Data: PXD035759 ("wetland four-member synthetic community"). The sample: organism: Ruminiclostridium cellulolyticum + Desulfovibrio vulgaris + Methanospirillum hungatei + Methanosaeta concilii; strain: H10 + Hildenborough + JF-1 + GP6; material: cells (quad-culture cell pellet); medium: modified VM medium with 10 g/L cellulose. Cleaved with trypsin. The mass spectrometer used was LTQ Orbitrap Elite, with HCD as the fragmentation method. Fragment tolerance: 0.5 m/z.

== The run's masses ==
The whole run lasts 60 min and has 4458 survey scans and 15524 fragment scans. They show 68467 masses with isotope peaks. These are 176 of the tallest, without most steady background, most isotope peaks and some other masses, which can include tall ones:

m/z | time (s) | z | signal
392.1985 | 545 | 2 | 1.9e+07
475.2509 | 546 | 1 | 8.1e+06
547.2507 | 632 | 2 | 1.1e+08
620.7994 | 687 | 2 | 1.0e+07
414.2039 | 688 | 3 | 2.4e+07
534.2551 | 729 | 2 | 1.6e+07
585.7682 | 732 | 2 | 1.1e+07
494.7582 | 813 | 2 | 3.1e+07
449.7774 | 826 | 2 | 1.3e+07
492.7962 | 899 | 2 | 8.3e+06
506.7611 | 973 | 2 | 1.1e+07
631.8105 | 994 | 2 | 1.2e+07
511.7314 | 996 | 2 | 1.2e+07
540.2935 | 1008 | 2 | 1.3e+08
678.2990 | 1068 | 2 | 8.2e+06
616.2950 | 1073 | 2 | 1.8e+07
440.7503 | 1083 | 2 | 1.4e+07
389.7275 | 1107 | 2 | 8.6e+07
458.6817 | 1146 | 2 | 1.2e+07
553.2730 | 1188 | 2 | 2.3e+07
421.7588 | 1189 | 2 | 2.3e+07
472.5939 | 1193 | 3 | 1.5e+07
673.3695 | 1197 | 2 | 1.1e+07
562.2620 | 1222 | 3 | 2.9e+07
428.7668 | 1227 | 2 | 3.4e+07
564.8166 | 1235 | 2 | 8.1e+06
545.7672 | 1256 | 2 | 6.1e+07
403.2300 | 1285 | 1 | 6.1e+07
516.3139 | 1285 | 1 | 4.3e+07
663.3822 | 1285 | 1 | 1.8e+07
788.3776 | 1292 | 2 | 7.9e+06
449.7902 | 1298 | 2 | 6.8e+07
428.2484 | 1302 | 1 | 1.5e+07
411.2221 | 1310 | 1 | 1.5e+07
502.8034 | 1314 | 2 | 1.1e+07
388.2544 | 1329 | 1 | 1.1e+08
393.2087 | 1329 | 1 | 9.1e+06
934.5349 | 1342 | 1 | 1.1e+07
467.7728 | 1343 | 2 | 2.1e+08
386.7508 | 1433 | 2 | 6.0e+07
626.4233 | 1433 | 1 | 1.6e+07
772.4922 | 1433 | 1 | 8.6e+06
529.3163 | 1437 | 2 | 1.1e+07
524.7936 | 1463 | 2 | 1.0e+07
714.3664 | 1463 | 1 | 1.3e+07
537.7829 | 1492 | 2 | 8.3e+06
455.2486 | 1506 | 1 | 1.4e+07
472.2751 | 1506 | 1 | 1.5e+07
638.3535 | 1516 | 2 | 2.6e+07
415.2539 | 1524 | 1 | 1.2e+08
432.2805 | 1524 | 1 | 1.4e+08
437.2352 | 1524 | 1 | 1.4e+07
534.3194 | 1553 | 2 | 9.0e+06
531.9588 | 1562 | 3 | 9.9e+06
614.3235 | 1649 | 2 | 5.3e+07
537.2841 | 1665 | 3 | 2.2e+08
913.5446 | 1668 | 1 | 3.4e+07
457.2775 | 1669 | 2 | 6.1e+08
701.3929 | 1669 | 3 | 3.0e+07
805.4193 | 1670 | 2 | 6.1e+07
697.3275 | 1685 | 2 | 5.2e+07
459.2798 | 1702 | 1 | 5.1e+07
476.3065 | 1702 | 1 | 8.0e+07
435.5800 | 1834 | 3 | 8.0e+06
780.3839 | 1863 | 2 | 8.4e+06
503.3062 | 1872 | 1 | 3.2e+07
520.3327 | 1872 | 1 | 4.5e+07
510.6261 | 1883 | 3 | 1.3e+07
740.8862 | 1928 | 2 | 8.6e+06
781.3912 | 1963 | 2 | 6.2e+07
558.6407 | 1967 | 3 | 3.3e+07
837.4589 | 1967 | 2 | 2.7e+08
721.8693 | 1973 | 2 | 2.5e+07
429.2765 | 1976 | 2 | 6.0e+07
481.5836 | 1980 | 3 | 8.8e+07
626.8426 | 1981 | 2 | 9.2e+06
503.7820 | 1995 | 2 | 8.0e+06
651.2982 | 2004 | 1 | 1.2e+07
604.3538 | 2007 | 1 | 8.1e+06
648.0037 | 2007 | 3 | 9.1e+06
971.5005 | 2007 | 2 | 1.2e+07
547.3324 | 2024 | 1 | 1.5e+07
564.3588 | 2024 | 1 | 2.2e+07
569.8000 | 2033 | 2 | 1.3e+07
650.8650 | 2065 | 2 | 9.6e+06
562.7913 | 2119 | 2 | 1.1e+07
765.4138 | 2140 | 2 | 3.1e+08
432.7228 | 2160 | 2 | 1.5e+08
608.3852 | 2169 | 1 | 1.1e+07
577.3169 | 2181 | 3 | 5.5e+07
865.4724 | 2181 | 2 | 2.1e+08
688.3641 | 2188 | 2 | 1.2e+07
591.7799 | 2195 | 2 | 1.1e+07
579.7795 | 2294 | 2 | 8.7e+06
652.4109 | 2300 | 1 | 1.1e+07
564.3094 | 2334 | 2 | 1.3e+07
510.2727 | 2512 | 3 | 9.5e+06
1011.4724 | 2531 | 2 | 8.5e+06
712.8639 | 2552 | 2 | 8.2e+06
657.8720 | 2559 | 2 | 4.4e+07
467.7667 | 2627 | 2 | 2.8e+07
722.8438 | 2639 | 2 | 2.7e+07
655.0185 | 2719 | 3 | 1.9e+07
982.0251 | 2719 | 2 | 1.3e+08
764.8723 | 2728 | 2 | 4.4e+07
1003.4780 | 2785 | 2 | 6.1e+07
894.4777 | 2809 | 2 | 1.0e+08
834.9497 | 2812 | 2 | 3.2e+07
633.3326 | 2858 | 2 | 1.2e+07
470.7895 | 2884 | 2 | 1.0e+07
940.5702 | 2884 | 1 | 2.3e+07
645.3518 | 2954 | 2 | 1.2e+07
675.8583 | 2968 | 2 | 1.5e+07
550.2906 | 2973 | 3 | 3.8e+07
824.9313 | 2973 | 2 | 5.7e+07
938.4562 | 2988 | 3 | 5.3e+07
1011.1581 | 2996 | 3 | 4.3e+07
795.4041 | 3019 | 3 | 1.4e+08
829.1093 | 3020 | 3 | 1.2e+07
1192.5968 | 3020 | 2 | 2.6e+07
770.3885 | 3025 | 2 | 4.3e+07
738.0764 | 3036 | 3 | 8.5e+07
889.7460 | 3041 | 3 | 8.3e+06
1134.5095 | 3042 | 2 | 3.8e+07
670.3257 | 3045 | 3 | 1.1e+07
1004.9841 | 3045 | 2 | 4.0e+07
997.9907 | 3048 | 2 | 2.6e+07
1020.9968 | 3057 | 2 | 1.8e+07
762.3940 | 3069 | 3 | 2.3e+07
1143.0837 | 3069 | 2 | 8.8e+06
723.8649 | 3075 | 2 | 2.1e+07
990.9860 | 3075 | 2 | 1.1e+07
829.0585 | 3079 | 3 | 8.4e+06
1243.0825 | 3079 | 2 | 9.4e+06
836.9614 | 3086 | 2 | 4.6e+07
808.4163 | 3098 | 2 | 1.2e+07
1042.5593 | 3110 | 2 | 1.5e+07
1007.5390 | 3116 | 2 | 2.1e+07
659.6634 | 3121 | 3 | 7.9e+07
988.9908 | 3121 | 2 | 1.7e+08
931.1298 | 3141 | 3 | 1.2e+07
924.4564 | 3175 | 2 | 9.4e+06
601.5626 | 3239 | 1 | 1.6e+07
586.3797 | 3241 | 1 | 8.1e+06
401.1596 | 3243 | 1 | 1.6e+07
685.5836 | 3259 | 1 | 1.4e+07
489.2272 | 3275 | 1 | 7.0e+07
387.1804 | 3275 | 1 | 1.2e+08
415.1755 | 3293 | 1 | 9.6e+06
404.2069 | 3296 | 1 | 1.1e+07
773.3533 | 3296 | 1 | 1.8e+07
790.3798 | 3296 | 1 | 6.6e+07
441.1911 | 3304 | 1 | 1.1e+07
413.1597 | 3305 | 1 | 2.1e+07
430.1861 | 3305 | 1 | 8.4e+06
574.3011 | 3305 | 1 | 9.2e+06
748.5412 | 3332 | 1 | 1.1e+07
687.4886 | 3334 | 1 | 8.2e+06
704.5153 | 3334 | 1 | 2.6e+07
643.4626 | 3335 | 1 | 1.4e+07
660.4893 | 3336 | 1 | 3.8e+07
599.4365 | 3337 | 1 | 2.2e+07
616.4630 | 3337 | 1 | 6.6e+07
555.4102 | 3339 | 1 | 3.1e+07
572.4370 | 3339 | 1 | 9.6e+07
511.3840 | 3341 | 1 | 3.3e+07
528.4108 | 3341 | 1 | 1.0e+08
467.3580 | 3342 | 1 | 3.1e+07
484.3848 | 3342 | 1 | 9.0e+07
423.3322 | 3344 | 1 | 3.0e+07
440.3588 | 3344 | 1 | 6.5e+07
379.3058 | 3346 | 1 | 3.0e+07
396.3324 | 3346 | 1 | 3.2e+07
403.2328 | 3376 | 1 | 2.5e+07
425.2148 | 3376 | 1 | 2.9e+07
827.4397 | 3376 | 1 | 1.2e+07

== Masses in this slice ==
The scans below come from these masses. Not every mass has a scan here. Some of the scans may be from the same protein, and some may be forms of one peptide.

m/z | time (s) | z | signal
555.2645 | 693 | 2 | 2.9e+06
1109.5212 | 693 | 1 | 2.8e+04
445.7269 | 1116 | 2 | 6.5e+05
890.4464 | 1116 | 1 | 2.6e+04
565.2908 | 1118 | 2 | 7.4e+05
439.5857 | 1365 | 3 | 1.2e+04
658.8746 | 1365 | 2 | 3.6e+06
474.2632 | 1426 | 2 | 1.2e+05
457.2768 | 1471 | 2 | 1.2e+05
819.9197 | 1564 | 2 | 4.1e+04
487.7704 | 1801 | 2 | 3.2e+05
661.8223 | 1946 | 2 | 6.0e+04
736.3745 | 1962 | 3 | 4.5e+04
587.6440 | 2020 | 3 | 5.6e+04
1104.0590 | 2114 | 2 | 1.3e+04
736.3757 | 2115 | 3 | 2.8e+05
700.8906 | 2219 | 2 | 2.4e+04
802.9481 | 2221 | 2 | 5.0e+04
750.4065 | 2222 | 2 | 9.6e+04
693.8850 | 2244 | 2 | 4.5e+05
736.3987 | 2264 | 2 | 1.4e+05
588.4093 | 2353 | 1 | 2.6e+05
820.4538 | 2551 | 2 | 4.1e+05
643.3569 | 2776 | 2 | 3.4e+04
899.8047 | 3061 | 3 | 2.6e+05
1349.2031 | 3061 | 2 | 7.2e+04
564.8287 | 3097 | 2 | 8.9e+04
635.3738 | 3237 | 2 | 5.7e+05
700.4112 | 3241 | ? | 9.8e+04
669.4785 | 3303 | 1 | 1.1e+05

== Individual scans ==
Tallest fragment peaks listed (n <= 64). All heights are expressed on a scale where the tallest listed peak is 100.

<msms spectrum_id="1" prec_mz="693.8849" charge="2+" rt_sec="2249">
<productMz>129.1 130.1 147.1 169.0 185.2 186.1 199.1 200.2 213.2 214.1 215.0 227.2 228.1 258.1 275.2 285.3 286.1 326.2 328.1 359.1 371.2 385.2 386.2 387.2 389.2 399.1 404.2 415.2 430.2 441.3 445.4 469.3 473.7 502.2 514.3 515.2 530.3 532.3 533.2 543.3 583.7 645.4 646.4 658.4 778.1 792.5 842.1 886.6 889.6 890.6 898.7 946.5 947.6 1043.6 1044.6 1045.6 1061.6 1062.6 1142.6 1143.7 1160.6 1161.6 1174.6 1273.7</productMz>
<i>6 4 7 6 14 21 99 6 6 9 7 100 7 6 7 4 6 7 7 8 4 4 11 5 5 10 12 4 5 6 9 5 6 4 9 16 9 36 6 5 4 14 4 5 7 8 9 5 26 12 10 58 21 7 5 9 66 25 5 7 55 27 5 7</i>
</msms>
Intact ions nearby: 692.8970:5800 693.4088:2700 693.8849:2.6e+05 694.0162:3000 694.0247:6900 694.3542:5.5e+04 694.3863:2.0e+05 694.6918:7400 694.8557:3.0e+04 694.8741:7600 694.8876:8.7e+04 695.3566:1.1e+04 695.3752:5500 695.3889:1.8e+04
Fragment matches: y1 at 147.1, y2 at 275.2, y3 at 404.2, y4 at 532.3, y5 at 645.4, y6 at 792.5, y7 at 889.6, y7++ at 445.4, y8 at 946.5, y9 at 1061.6, y10 at 1160.6, y11 at 1273.7, b2 at 227.2, b3 at 326.2, b4 at 441.3, y1-H2O at 129.1, y2-NH3 at 258.1, y3-H2O at 386.2, y4-H2O at 514.3, y4-NH3 at 515.2, y9-H2O at 1043.6, y10-H2O at 1142.6, a2 at 199.1, y4 M+1 at 533.2, y5 M+1 at 646.4, y7 M+1 at 890.6, y8 M+1 at 947.6, y9-H2O M+1 at 1044.6, y9 M+1 at 1062.6, y10 M+1 at 1161.6
Matches:
- ILVDGPFIQEQK: 0.99
From: Anaerobic ribonucleoside-triphosphate reductase-activating protein (Ccel_0703, B8I7S5)

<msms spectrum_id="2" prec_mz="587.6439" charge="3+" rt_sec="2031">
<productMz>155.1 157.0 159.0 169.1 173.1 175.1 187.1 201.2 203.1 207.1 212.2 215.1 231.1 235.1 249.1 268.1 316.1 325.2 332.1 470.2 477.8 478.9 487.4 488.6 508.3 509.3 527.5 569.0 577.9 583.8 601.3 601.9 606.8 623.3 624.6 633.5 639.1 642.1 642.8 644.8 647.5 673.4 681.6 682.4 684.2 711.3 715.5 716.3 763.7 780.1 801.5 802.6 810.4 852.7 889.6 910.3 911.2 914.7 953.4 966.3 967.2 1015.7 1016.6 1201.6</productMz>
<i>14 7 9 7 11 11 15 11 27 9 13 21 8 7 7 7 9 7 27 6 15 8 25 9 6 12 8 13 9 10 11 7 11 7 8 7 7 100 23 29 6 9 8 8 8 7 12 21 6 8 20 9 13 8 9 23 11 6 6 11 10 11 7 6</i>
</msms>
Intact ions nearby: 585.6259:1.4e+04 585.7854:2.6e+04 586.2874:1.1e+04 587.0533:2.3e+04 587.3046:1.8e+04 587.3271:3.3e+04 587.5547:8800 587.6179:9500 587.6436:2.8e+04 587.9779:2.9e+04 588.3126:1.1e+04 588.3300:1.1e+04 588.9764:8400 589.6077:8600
Fragment matches: y4 at 487.4, y6 at 673.4, y7 at 801.5, y9 at 1015.7, y9++ at 508.3, y12++ at 642.1, y13++ at 715.5, y14++ at 780.1, b2 at 203.1, b3 at 332.1, a2 at 175.1, y7 M+1 at 802.6, y9 M+1 at 1016.6
Matches:
- SDEFPGITIQSVPSRK: 0.99
From: Penicillin-binding protein 2 (Ccel_2560, B8I6C3)

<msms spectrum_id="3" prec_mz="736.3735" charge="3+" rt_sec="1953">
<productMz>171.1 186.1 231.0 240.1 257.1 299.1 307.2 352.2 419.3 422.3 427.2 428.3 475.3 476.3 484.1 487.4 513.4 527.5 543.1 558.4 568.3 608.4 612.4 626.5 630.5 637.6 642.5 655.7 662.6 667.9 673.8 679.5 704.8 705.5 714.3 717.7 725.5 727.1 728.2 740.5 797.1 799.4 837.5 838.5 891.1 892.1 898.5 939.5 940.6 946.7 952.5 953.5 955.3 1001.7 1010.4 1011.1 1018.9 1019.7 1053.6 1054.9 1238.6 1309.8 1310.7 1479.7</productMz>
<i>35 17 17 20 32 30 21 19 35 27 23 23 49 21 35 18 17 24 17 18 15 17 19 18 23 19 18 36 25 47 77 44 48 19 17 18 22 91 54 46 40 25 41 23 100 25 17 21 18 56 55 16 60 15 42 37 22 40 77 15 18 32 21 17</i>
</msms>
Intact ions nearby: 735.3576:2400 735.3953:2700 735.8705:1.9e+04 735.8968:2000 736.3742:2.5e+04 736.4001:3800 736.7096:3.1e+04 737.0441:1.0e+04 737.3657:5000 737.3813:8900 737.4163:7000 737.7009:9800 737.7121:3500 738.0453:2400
Fragment matches: y3 at 422.3, y5 at 608.4, y6 at 679.5, y8 at 837.5, y8++ at 419.3, y9 at 952.5, y10 at 1053.6, y10++ at 527.5, y12 at 1238.6, y13 at 1309.8, y13++ at 655.7, y14++ at 704.8, y15 at 1479.7, y15++ at 740.5, y16++ at 797.1, y18++ at 891.1, y19++ at 955.3, y20++ at 1018.9, b2 at 171.1, b3 at 299.1, b4 at 427.2, b5 at 484.1, b8 at 799.4, b9 at 898.5, b15++ at 714.3, y8 M+1 at 838.5, y9 M+1 at 953.5, y13 M+1 at 1310.7
Matches:
- AVQQGMIAVANATDGTAADKFK: 0.99
From: Penicillin-binding protein 2 (Ccel_2560, B8I6C3)

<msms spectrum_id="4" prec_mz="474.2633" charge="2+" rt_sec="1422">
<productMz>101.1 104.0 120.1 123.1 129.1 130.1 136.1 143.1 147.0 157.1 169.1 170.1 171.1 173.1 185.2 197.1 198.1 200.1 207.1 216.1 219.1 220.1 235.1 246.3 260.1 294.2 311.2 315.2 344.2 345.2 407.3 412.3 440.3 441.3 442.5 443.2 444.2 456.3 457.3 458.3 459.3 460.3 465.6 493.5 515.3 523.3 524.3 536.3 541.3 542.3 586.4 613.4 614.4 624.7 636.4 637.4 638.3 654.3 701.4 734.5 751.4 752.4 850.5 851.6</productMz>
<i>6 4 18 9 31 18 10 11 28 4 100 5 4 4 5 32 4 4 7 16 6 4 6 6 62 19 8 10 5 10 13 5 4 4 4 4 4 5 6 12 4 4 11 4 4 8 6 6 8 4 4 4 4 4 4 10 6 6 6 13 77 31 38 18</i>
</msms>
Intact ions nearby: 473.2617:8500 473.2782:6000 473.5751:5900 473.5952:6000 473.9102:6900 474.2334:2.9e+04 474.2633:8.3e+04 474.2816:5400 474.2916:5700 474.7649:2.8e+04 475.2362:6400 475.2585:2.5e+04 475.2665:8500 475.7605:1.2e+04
Fragment matches: y1 at 147.0, y3 at 407.3, y4 at 536.3, y5 at 637.4, y6 at 751.4, y7 at 850.5, b2 at 197.1, b3 at 311.2, b4 at 412.3, b5 at 541.3, b6 at 654.3, y1-H2O at 129.1, y6-NH3 at 734.5, b5-H2O at 523.3, b6-H2O at 636.4, a2 at 169.1, y2 or b3-NH3 at 294.2, immonium F at 120.1, b5 M+1 at 542.3, y6 M+1 at 752.4, y7 M+1 at 851.6
Matches:
- PVNTELFK: 0.99
From: ABC transporter related (Ccel_1177, B8I034)

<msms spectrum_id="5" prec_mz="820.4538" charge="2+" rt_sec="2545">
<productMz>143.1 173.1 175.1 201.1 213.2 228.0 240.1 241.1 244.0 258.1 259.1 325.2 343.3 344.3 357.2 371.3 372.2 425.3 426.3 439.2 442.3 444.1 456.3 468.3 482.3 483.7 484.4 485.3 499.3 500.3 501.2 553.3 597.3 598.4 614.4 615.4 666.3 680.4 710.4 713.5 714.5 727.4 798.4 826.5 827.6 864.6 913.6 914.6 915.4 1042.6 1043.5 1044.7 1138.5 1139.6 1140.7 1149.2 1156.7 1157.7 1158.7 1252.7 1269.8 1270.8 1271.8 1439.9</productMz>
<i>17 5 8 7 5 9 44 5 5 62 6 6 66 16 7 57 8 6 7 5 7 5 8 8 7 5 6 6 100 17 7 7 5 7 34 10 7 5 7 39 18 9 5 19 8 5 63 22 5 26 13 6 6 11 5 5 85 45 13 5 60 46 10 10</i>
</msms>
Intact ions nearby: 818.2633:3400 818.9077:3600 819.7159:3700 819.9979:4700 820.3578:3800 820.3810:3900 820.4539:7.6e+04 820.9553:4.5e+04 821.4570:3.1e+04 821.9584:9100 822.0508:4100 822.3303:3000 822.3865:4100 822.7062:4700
Fragment matches: y1 at 175.1, y4 at 442.3, y5 at 499.3, y6 at 614.4, y7 at 713.5, y8 at 826.5, y9 at 913.6, y10 at 1042.6, y11 at 1156.7, y12 at 1269.8, y14 at 1439.9, b2 at 201.1, b3 at 258.1, b4 at 371.3, b5 at 484.4, b6 at 598.4, b7 at 727.4, y4-NH3 at 425.3, y5-NH3 at 482.3, y6-NH3 at 597.3, y11-NH3 at 1139.6, y12-NH3 at 1252.7, b3-H2O at 240.1, b7-NH3 at 710.4, a2 at 173.1, a4 at 343.3, b4 M+1 at 372.2, y5 M+1 at 500.3, y6 M+1 at 615.4, y7 M+1 at 714.5, y8 M+1 at 827.6, y9 M+1 at 914.6, y10 M+1 at 1043.5, y11-NH3 M+1 at 1140.7, y11 M+1 at 1157.7, y12 M+1 at 1270.8
Matches:
- ISGIINESIVDGPGIR: 0.99
From: Anaerobic ribonucleoside-triphosphate reductase-activating protein (Ccel_0703, B8I7S5)

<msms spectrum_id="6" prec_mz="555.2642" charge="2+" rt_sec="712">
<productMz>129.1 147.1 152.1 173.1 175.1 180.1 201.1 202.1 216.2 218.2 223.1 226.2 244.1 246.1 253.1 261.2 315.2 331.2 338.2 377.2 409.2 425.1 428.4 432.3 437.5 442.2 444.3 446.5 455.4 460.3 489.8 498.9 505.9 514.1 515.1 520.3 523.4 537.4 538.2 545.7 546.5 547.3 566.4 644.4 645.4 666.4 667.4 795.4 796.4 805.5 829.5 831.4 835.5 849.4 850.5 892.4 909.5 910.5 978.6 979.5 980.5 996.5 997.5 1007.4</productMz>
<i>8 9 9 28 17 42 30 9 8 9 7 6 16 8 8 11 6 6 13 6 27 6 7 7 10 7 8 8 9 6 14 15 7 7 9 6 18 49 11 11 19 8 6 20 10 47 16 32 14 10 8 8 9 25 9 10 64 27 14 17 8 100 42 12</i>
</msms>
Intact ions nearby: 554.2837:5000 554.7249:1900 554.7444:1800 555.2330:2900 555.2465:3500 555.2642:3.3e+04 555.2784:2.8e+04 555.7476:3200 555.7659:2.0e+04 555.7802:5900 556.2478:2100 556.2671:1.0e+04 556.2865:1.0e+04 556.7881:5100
Fragment matches: y1 at 175.1, y2 at 338.2, y3 at 409.2, y4 at 537.4, y5 at 666.4, y6 at 795.4, y7 at 909.5, y7++ at 455.4, y8 at 996.5, y8++ at 498.9, b2 at 201.1, b3 at 315.2, b4 at 444.3, y4-NH3 at 520.3, y7-NH3 at 892.4, y8-NH3 at 979.5, a2 at 173.1, prec-H2O++ at 546.5, y4 M+1 at 538.2, y5 M+1 at 667.4, y6 M+1 at 796.4, y7 M+1 at 910.5, y8-NH3 M+1 at 980.5, y8 M+1 at 997.5
Matches:
- ISNEEQAYR: 0.99
From: ABC transporter related (Ccel_1177, B8I034)

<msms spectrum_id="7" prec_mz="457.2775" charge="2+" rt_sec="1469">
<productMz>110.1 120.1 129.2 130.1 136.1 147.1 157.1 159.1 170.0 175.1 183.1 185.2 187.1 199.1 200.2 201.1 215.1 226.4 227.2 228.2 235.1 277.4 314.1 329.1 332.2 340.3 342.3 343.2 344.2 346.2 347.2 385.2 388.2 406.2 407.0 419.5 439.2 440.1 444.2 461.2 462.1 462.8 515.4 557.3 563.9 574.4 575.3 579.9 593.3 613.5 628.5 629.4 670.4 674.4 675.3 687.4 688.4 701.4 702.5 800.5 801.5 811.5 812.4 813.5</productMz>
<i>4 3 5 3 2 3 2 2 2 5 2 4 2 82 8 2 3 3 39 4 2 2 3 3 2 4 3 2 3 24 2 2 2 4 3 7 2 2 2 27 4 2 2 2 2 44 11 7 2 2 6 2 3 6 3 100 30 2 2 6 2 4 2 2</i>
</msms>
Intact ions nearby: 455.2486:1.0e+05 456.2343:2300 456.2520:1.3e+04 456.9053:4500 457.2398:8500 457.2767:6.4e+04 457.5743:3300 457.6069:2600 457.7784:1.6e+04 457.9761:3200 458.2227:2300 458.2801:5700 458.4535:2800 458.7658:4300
Fragment matches: y1 at 175.1, y3 at 346.2, y4 at 461.2, y5 at 574.4, y6 at 687.4, y6++ at 344.2, y7 at 800.5, b2 at 227.2, b3 at 340.3, y1-H2O at 157.1, y2-NH3 at 215.1, y3-NH3 at 329.1, y6-NH3 at 670.4, a2 at 199.1, y4 M+1 at 462.1, y5 M+1 at 575.3, y6 M+1 at 688.4, y7 M+1 at 801.5
Matches:
- LIIIDNGR: 0.95
From: ABC transporter related (Ccel_0789, B8I810)

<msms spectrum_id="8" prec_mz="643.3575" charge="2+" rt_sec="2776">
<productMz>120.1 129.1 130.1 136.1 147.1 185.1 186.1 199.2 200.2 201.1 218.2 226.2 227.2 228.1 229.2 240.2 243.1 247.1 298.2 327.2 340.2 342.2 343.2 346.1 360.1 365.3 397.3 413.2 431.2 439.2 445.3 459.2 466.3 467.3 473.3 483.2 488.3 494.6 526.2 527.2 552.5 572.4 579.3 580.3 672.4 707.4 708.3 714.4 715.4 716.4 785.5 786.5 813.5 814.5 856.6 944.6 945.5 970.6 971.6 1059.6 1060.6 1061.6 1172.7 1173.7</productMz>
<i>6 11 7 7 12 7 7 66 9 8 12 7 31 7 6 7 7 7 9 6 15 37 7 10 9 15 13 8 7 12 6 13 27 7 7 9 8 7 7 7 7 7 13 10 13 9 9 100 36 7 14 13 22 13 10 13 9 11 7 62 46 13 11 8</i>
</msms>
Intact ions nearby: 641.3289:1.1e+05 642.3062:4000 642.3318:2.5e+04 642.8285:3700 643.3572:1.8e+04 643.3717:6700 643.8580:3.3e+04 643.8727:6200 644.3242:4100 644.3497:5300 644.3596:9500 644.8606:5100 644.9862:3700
Fragment matches: y1 at 147.1, y4 at 488.3, y6 at 714.4, y7 at 813.5, y8 at 944.6, y9 at 1059.6, y10 at 1172.7, b2 at 227.2, b3 at 342.2, b4 at 473.3, b5 at 572.4, y1-H2O at 129.1, a2 at 199.2, a4 at 445.3, y6 M+1 at 715.4, y7 M+1 at 814.5, y8 M+1 at 945.5, y9 M+1 at 1060.6, y10 M+1 at 1173.7
Matches:
- ILDMVPELVQ[+0.9840]K: 0.98
From: Sporulation protein YtfJ (Ccel_1744, B8I2V2)

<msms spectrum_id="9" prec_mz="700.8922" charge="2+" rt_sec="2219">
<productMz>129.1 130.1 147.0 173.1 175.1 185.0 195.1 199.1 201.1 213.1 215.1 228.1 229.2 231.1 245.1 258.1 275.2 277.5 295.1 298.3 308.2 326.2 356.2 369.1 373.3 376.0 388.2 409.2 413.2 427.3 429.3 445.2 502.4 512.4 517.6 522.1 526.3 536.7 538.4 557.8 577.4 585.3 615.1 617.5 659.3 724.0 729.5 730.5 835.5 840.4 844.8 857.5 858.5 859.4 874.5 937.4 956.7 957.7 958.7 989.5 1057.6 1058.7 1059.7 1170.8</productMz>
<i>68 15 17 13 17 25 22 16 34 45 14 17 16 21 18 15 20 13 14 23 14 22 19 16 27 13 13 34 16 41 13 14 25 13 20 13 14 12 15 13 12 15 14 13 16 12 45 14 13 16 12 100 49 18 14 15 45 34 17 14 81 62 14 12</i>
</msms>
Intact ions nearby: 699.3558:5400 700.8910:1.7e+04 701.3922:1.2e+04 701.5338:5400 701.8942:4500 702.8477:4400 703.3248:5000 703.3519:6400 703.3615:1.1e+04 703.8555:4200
Fragment matches: y1 at 175.1, y3 at 373.3, y4 at 502.4, y6 at 729.5, y7 at 857.5, y7++ at 429.3, y8 at 956.7, y9 at 1057.6, y10 at 1170.8, b2 at 231.1, b4 at 445.2, b2-H2O at 213.1, b3-H2O at 326.2, b4-H2O at 427.3, b5-H2O at 526.3, y3-NH3 or y6-H2O++ at 356.2, y6 M+1 at 730.5, y7 M+1 at 858.5, y8 M+1 at 957.7, y9 M+1 at 1058.7
Matches:
- ETITVQNLEVVR: 0.99
From: Large ribosomal subunit protein uL3 (rplC, B8I7X9)

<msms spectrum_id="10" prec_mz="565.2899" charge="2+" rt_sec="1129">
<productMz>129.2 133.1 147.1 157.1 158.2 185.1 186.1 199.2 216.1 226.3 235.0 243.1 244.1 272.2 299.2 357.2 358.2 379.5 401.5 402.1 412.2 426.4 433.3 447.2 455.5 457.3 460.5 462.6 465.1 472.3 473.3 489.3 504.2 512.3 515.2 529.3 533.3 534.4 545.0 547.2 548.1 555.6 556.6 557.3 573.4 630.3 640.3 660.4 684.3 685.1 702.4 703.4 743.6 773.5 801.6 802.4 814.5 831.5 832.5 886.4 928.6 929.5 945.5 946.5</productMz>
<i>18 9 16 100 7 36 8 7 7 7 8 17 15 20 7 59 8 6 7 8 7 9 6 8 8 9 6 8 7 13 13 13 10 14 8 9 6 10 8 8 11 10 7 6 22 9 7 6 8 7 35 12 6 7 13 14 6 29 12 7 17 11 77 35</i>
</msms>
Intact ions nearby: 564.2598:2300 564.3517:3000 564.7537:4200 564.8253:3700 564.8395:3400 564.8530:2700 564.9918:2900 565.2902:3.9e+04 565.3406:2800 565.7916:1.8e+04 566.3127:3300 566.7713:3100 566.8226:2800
Fragment matches: y1 at 147.1, y3 at 357.2, y4 at 472.3, y5 at 573.4, y6 at 702.4, y7 at 831.5, y8 at 945.5, y8++ at 473.3, b2 at 185.1, b3 at 299.2, b5 at 557.3, b7 at 773.5, y1-H2O at 129.2, y7-NH3 at 814.5, y8-NH3 at 928.6, b6-H2O at 640.3, a2 at 157.1, y3 M+1 at 358.2, y6 M+1 at 703.4, y7 M+1 at 832.5, y8-NH3 M+1 at 929.5, y8 M+1 at 946.5
Matches:
- ALNEETDPIK: 0.99
From: Uncharacterized protein (Ccel_2405, B8I5J9)

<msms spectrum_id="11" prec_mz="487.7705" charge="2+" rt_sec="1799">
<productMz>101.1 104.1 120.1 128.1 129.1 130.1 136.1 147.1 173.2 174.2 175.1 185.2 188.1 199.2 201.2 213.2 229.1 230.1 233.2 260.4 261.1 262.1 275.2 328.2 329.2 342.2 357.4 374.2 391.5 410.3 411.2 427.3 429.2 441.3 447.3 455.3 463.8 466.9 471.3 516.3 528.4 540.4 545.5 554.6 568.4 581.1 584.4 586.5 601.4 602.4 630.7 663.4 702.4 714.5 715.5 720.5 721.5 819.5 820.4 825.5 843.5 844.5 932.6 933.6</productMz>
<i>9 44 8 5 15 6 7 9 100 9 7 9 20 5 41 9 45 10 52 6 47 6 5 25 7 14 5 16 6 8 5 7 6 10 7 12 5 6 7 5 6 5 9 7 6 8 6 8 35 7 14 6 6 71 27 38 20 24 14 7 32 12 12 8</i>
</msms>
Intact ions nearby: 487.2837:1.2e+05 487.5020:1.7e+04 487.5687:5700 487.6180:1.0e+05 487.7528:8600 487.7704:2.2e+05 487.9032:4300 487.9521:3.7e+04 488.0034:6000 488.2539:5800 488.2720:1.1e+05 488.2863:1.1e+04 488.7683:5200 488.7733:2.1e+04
Fragment matches: y1 at 147.1, y5 at 601.4, y6 at 714.5, y7 at 843.5, b2 at 261.1, y1-H2O at 129.1, y4-NH3 at 471.3, y7-H2O at 825.5, a2 at 233.2, b3 or y3 at 374.2, y5 M+1 at 602.4, y6 M+1 at 715.5, y7 M+1 at 844.5
Matches:
- MELLNNIK: 0.90
From: Anaerobic ribonucleoside-triphosphate reductase-activating protein (Ccel_0703, B8I7S5)

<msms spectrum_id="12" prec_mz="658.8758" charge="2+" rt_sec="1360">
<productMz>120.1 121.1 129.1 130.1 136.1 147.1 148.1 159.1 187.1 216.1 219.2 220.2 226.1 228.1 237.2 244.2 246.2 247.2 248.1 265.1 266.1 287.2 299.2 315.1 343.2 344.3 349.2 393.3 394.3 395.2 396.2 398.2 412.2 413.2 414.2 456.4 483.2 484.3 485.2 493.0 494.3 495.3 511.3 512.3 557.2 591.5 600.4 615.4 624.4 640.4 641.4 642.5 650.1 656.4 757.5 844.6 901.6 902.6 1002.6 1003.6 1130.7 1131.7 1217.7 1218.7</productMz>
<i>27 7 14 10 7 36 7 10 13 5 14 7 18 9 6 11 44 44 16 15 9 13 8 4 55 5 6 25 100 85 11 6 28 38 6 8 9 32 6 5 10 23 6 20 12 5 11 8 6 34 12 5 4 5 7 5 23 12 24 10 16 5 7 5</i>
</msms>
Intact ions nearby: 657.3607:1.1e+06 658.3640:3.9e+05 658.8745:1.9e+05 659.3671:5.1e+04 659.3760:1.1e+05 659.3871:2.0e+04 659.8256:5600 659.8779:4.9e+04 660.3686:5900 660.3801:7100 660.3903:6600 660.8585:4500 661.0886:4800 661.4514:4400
Fragment matches: y1 at 147.1, y2 at 246.2, y3 at 343.2, y4 at 456.4, y5 at 557.2, y6 at 656.4, y7 at 757.5, y8 at 844.6, y9 at 901.6, y10 at 1002.6, y12 at 1130.7, y13 at 1217.7, b2 at 187.1, b3 at 244.2, b4 at 315.1, y1-H2O at 129.1, y2-H2O at 228.1, y13-H2O++ at 600.4, b3-H2O at 226.1, b5-H2O at 398.2, a2 at 159.1, a3 at 216.1, a4 at 287.2, prec-H2O++ at 650.1, y9 M+1 at 902.6, y10 M+1 at 1003.6, y12 M+1 at 1131.7, y13 M+1 at 1218.7
Matches:
- VSGATGSTVTIPVK: 0.99
From: Cellulosome anchoring protein cohesin region (Ccel_0733, B8I7V5)

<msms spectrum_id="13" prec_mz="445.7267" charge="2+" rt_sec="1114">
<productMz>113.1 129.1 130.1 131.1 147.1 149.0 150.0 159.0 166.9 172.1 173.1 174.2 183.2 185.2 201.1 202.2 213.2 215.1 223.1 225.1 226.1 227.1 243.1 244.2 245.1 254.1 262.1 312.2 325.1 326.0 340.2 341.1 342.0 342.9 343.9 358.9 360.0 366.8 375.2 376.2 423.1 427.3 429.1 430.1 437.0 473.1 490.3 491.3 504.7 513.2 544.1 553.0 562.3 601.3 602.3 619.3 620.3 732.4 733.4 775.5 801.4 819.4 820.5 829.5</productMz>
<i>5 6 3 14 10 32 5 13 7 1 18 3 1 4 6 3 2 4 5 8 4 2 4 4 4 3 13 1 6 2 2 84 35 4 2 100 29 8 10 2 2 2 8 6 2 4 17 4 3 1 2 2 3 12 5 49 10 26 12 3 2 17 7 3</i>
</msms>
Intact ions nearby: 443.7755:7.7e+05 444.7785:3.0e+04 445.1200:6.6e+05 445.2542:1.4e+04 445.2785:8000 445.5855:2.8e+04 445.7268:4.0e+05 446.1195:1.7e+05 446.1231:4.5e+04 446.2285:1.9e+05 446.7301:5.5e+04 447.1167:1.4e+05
Fragment matches: y1 at 147.1, y2 at 262.1, y3 at 375.2, y4 at 490.3, y5 at 619.3, y6 at 732.4, y6++ at 366.8, y7 at 819.4, b2 at 159.0, y1-H2O at 129.1, y2-NH3 at 245.1, y4-NH3 at 473.1, y7-H2O at 801.4, b3-H2O at 254.1, a2 at 131.1, y5-H2O or a6 at 601.3, y3 M+1 at 376.2, y4 M+1 at 491.3, y5 M+1 at 620.3, y6 M+1 at 733.4, y7 M+1 at 820.5
Matches:
- ASIEDLDK: 0.99
From: DNA integrity scanning protein DisA (disA, B8I5Q6)

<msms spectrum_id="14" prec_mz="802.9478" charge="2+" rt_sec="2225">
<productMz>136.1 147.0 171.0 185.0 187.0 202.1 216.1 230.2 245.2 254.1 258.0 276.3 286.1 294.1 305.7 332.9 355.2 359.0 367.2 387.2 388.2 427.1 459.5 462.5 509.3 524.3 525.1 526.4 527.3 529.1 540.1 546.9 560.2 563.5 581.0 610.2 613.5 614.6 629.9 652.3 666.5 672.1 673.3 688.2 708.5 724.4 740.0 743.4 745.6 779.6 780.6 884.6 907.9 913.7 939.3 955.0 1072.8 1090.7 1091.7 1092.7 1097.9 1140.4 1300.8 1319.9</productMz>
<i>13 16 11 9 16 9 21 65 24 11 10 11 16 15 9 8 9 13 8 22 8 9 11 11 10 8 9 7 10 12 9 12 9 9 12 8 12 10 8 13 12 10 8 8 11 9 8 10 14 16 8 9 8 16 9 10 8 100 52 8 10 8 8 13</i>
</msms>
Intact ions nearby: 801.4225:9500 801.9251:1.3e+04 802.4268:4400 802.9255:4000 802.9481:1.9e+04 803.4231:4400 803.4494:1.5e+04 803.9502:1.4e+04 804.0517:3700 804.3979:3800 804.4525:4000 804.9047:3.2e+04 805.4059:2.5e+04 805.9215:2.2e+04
Fragment matches: y1 at 147.0, y2 at 294.1, y6 at 724.4, y10 at 1090.7, y11++ at 610.2, y12 at 1319.9, y14++ at 745.6, b2 at 187.0, b3 at 286.1, b4 at 387.2, y10-H2O at 1072.8, b7-NH3 at 652.3, b4 M+1 at 388.2, y10 M+1 at 1091.7
Matches:
- DAVTKPGVITN[+0.9840]ITFK: 0.75
- none of these: 0.25
From: Cellulosome anchoring protein cohesin region (Ccel_0733, B8I7V5), if the peptide is right

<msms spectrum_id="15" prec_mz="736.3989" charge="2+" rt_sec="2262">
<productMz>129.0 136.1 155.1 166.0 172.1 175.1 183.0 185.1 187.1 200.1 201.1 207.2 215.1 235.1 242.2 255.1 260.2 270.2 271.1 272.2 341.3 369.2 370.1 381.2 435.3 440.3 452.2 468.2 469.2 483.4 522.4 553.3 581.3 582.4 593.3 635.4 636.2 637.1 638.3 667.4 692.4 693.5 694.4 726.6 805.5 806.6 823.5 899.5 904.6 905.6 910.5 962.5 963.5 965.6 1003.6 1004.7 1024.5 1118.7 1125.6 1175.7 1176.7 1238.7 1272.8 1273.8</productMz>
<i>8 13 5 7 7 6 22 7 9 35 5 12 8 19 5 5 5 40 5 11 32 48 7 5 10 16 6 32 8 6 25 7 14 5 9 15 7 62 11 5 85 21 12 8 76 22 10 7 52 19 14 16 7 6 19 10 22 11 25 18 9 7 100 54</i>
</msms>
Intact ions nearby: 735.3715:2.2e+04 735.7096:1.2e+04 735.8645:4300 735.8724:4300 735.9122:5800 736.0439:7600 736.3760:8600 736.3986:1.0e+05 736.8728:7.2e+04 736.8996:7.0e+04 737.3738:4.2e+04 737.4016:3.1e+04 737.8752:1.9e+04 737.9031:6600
Fragment matches: y1 at 175.1, y2 at 272.2, y3 at 435.3, y4 at 522.4, y5 at 635.4, y6 at 692.4, y7 at 805.5, y8 at 904.6, y9 at 1003.6, y10 at 1118.7, y11 at 1175.7, y12 at 1272.8, y12++ at 637.1, b2 at 200.1, b5 at 469.2, b7 at 667.4, y2-NH3 at 255.1, b2-NH3 at 183.0, b5-NH3 at 452.2, a2 at 172.1, immonium Y at 136.1, y6 M+1 at 693.5, y7 M+1 at 806.6, y8 M+1 at 905.6, y9 M+1 at 1004.7, y11 M+1 at 1176.7, y12 M+1 at 1273.8
Matches:
- AQPGDVVIGISYPR: 0.99
From: Transcriptional regulator, RpiR family (Ccel_1734, B8I2U2)

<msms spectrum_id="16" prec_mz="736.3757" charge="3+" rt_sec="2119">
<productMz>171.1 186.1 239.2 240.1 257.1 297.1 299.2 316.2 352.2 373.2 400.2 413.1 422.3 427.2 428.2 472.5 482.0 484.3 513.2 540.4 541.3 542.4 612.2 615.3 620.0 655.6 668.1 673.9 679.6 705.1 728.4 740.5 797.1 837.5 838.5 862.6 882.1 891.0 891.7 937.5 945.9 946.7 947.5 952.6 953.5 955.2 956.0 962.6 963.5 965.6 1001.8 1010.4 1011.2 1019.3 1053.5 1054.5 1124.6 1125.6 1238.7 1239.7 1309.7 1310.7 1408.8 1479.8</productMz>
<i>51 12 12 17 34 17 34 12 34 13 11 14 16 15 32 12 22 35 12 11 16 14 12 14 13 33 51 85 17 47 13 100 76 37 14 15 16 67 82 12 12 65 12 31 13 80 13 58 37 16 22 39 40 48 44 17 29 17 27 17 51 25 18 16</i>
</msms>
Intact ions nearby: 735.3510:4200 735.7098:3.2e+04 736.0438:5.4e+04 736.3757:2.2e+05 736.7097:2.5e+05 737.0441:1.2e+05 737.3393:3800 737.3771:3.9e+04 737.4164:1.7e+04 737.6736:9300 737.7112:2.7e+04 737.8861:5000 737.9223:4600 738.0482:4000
Same precursor as scan 3, but 3 min later. Shared peaks include that scan's y13++, y14++, y15, y15++, y16++, y18++, y19++ and y20++.
Fragment matches: y3 at 422.3, y8 at 837.5, y9 at 952.6, y10 at 1053.5, y11 at 1124.6, y12 at 1238.7, y12++ at 620.0, y13 at 1309.7, y13++ at 655.6, y14 at 1408.8, y14++ at 705.1, y15 at 1479.8, y15++ at 740.5, y16++ at 797.1, y17++ at 862.6, y18++ at 891.0, y19++ at 955.2, y20++ at 1019.3, b2 at 171.1, b3 at 299.2, b4 at 427.2, b5 at 484.3, b6 at 615.3, b7 at 728.4, b8++ at 400.2, y18-H2O++ at 882.1, y6 or y20+++ at 679.6, y8 M+1 at 838.5, y9 M+1 at 953.5, y10 M+1 at 1054.5, y11 M+1 at 1125.6, y12 M+1 at 1239.7, y13 M+1 at 1310.7
Matches:
- AVQQGMIAVANATDGTAADKFK: 0.99
From: Penicillin-binding protein 2 (Ccel_2560, B8I6C3)

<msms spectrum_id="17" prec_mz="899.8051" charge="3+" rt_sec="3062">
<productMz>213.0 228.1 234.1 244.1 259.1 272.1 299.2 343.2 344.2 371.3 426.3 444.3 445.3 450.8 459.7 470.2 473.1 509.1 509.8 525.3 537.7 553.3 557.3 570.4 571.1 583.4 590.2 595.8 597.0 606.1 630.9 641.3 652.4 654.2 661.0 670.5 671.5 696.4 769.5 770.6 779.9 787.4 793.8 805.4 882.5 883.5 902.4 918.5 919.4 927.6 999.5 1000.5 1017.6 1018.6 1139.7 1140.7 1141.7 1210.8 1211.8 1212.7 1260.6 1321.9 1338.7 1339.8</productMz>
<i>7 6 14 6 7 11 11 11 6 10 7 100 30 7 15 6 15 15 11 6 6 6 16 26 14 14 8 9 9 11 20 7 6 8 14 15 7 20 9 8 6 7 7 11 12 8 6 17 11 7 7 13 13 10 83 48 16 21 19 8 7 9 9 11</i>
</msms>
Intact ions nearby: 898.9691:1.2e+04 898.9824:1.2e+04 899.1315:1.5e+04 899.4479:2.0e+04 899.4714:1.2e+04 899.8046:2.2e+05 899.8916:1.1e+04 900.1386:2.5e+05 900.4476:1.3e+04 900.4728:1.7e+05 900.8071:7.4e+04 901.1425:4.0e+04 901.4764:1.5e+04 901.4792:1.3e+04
Fragment matches: y2 at 234.1, y4 at 444.3, y5 at 557.3, y6 at 670.5, y7 at 769.5, y9 at 927.6, y11 at 1139.7, y11++ at 570.4, y12 at 1210.8, y12++ at 606.1, y13 at 1338.7, b5 at 590.2, b7 at 805.4, b8 at 918.5, b8++ at 459.7, b9 at 1017.6, b12 at 1260.6, b12++ at 630.9, b15++ at 779.9, y4-H2O at 426.3, y6-H2O at 652.4, y13-H2O++ at 661.0, b2-H2O at 259.1, b4-H2O at 473.1, b7-H2O at 787.4, b9-H2O at 999.5, b9-NH3 at 1000.5, y4 M+1 at 445.3, b8 M+1 at 919.4, b9 M+1 at 1018.6, y11 M+1 at 1140.7, y12 M+1 at 1211.8
Matches:
- EM[+15.9949]VDVNTIVGDAVQAPDGTVIIPISK: 0.99
From: Sporulation protein YtfJ (Ccel_1744, B8I2V2)

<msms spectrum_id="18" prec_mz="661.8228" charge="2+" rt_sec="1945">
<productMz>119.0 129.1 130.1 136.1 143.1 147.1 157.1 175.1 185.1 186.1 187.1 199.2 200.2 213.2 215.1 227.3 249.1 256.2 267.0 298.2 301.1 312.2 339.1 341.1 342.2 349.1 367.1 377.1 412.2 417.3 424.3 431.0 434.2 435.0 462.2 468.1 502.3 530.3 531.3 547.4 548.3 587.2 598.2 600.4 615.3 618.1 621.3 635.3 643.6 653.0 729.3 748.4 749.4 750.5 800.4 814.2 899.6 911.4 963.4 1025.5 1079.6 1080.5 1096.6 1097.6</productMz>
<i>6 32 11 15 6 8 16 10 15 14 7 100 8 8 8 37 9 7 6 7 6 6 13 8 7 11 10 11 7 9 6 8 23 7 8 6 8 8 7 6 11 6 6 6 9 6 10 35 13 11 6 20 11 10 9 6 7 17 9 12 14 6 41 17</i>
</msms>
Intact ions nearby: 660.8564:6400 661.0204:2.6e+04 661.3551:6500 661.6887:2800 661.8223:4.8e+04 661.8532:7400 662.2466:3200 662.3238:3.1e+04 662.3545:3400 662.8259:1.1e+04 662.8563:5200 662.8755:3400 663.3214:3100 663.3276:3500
Fragment matches: y3 at 434.2, y4 at 548.3, y5 at 635.3, y6 at 748.4, y7 at 911.4, y8 at 1025.5, y9 at 1096.6, b2 at 227.3, b3 at 298.2, b4 at 412.2, y4-H2O at 530.3, y9-NH3 at 1079.6, a2 at 199.2, a5 at 547.4, prec-H2O++ at 653.0, immonium Y at 136.1, y3 M+1 at 435.0, y6 M+1 at 749.4, y9-NH3 M+1 at 1080.5, y9 M+1 at 1097.6
Matches:
- LIANYISNHYD: 0.99
From: Transcriptional regulator, RpiR family (Ccel_1734, B8I2U2)

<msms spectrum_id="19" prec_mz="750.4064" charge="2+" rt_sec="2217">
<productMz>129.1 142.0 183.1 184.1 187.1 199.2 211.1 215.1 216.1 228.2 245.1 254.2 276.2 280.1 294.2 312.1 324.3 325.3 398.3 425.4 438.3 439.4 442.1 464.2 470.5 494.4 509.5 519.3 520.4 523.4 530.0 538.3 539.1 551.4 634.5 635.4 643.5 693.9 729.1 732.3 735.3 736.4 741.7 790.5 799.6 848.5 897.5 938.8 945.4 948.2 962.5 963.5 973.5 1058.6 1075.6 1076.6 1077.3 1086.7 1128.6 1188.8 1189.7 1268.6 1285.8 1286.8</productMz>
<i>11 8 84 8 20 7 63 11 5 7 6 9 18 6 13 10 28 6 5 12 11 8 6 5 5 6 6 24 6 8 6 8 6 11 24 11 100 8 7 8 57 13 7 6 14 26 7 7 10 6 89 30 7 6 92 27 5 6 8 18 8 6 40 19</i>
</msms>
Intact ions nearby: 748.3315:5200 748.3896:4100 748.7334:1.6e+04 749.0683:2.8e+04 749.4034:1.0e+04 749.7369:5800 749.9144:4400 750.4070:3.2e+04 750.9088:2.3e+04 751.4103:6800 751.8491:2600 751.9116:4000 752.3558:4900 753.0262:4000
Fragment matches: y2 at 276.2, y4 at 519.3, y6 at 735.3, y7 at 848.5, y8 at 962.5, y9 at 1075.6, y10 at 1188.8, y11 at 1285.8, y11++ at 643.5, y12++ at 693.9, b2 at 215.1, b3 at 312.1, b4 at 425.4, y8-NH3 at 945.4, y9-NH3 at 1058.6, y11-NH3 at 1268.6, b3-H2O at 294.2, a2 at 187.1, y6 M+1 at 736.4, y8 M+1 at 963.5, y9 M+1 at 1076.6, y10 M+1 at 1189.7, y11 M+1 at 1286.8
Matches:
- ITPIINLTDNETR: 0.99
From: PP-loop domain protein (Ccel_1629, B8I2I8)

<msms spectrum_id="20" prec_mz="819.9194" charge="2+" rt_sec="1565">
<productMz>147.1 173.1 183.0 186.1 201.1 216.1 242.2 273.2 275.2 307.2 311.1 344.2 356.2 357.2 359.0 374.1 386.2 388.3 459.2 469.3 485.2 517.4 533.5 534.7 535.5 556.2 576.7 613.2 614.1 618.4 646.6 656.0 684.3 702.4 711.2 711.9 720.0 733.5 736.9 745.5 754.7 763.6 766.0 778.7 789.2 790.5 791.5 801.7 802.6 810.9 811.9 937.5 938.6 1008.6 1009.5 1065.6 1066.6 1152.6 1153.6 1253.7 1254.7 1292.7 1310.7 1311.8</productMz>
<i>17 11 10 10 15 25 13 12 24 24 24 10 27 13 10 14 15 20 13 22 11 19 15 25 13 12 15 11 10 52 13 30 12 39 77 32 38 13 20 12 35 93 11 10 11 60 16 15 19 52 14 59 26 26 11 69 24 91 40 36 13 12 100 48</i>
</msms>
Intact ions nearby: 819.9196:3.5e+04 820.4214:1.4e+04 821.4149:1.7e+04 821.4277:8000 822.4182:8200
Fragment matches: y1 at 147.1, y2 at 275.2, y3 at 388.3, y4 at 517.4, y5 at 618.4, y6 at 733.5, y7 at 790.5, y8 at 937.5, y9 at 1008.6, y10 at 1065.6, y10++ at 533.5, y11 at 1152.6, y12 at 1253.7, y13 at 1310.7, y13++ at 656.0, y14++ at 720.0, y15++ at 763.6, b2 at 201.1, b4 at 386.2, b8 at 702.4, y13-H2O at 1292.7, b3-H2O at 311.1, b5-H2O at 469.3, b8-H2O at 684.3, a2 at 173.1, a5 at 459.2, prec-H2O++ at 810.9, y7 M+1 at 791.5, y8 M+1 at 938.6, y9 M+1 at 1009.5, y10 M+1 at 1066.6, y11 M+1 at 1153.6, y12 M+1 at 1254.7, y13 M+1 at 1311.8
Matches:
- ISQGTSGAFGDTELKK: 0.99
From: Cellulosome anchoring protein cohesin region (Ccel_0733, B8I7V5)

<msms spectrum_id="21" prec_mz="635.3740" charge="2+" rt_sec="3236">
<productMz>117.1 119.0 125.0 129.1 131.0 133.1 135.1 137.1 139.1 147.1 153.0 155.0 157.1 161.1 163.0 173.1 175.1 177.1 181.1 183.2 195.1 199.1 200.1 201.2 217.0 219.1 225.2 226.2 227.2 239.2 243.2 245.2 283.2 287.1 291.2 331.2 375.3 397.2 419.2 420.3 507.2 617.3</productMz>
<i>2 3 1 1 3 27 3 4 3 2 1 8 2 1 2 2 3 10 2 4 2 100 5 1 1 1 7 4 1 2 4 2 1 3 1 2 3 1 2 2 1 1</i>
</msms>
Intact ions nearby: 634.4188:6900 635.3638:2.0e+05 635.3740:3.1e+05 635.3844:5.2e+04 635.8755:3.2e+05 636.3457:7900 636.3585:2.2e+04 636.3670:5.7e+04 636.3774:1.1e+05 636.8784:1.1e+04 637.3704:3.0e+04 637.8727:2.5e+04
Fragment matches: -
Matches: no peptide assigned

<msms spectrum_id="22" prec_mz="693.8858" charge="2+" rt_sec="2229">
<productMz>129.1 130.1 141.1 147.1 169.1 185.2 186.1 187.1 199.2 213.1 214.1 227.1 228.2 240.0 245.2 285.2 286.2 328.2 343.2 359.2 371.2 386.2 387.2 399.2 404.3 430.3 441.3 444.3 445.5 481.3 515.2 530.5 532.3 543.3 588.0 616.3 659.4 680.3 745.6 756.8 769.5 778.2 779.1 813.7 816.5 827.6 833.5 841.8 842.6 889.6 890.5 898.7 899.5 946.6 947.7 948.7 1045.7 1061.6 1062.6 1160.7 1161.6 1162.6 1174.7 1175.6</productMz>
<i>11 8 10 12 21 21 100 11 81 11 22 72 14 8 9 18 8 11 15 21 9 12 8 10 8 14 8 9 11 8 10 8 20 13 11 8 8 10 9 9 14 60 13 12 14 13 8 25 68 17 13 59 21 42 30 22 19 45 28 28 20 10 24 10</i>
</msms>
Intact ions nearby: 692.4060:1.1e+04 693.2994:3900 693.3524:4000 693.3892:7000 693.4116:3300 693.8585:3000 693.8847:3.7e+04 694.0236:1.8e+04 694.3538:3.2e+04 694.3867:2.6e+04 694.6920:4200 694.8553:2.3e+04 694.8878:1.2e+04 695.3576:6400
The same precursor as scan 1 and at about the same time. Recurring here: scan 1's y1, y3, y4, y7, y7++, y8, y9 and y10.
Fragment matches: y1 at 147.1, y3 at 404.3, y4 at 532.3, y7 at 889.6, y7++ at 445.5, y8 at 946.6, y9 at 1061.6, y10 at 1160.7, b2 at 227.1, b4 at 441.3, y1-H2O at 129.1, y3-H2O at 386.2, b5-NH3 at 481.3, a2 at 199.2, a8 at 827.6, y7 M+1 at 890.5, y8 M+1 at 947.7, y9 M+1 at 1062.6, y10 M+1 at 1161.6
Matches:
- ILVDGPFIQEQK: 0.99
From: Anaerobic ribonucleoside-triphosphate reductase-activating protein (Ccel_0703, B8I7S5)

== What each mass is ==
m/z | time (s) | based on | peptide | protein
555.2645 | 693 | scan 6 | ISNEEQAYR | ABC transporter related (B8I034)
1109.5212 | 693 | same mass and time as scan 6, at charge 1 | ISNEEQAYR | ABC transporter related (B8I034)
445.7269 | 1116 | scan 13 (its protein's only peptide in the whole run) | ASIEDLDK | disA (rests on one peptide)
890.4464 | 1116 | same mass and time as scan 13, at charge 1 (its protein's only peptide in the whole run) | ASIEDLDK | disA (rests on one peptide)
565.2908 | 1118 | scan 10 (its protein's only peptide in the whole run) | ALNEETDPIK | Uncharacterized protein (B8I5J9) (rests on one peptide)
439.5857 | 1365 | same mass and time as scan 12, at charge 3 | VSGATGSTVTIPVK | Cellulosome anchoring protein cohesin region (B8I7V5)
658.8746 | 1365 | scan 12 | VSGATGSTVTIPVK | Cellulosome anchoring protein cohesin region (B8I7V5)
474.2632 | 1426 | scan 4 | PVNTELFK | ABC transporter related (B8I034)
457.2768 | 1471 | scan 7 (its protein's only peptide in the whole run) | LIIIDNGR | ABC transporter related (B8I810) (rests on one peptide)
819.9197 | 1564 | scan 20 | ISQGTSGAFGDTELKK | Cellulosome anchoring protein cohesin region (B8I7V5)
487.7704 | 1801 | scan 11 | MELLNNIK | Anaerobic ribonucleoside-triphosphate reductase-activating protein (B8I7S5)
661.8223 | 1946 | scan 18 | LIANYISNHYD | Transcriptional regulator, RpiR family (B8I2U2)
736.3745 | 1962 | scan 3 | AVQQGMIAVANATDGTAADKFK | Penicillin-binding protein 2 (B8I6C3)
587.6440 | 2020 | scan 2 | SDEFPGITIQSVPSRK | Penicillin-binding protein 2 (B8I6C3)
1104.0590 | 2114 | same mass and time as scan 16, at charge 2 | AVQQGMIAVANATDGTAADKFK | Penicillin-binding protein 2 (B8I6C3)
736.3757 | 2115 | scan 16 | AVQQGMIAVANATDGTAADKFK | Penicillin-binding protein 2 (B8I6C3)
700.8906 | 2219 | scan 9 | ETITVQNLEVVR | rplC
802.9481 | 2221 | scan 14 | DAVTKPGVITN[+0.9840]ITFK (uncertain) | Cellulosome anchoring protein cohesin region (B8I7V5), if the peptide is right
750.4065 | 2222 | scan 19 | ITPIINLTDNETR | PP-loop domain protein (B8I2I8)
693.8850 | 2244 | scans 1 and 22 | ILVDGPFIQEQK | Anaerobic ribonucleoside-triphosphate reductase-activating protein (B8I7S5)
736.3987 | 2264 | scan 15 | AQPGDVVIGISYPR | Transcriptional regulator, RpiR family (B8I2U2)
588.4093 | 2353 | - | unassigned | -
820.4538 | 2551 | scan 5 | ISGIINESIVDGPGIR | Anaerobic ribonucleoside-triphosphate reductase-activating protein (B8I7S5)
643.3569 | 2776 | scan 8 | ILDMVPELVQ[+0.9840]K | Sporulation protein YtfJ (B8I2V2)
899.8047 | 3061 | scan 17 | EM[+15.9949]VDVNTIVGDAVQAPDGTVIIPISK | Sporulation protein YtfJ (B8I2V2)
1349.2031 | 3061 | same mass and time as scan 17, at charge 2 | EM[+15.9949]VDVNTIVGDAVQAPDGTVIIPISK | Sporulation protein YtfJ (B8I2V2)
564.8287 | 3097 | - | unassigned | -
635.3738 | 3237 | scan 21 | unassigned | -
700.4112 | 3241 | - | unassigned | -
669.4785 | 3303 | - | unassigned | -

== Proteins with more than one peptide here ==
- Scans 1, 5, 11 and 22: 3 peptides of Anaerobic ribonucleoside-triphosphate reductase-activating protein (Ccel_0703, B8I7S5). These scans cover residues 7-22 and 119-138 of its 169 residues.
- Scans 2, 3 and 16: 2 peptides of Penicillin-binding protein 2 (Ccel_2560, B8I6C3). These scans cover residues 207-222 and 592-613 of its 700 residues.
- Scans 4 and 6: 2 peptides of ABC transporter related (Ccel_1177, B8I034). These scans cover residues 162-169 and 256-264 of its 298 residues.
- Scans 8 and 17: 2 peptides of Sporulation protein YtfJ (Ccel_1744, B8I2V2). These scans cover residues 19-44 and 113-123 of its 152 residues.
- Scans 12 and 20: 2 peptides of Cellulosome anchoring protein cohesin region (Ccel_0733, B8I7V5). These scans cover residues 99-112 and 202-217 of its 230 residues. Scan 14 may belong here too.
- Scans 15 and 18: 2 peptides of Transcriptional regulator, RpiR family (Ccel_1734, B8I2U2). These scans cover residues 27-37 and 184-197 of its 297 residues.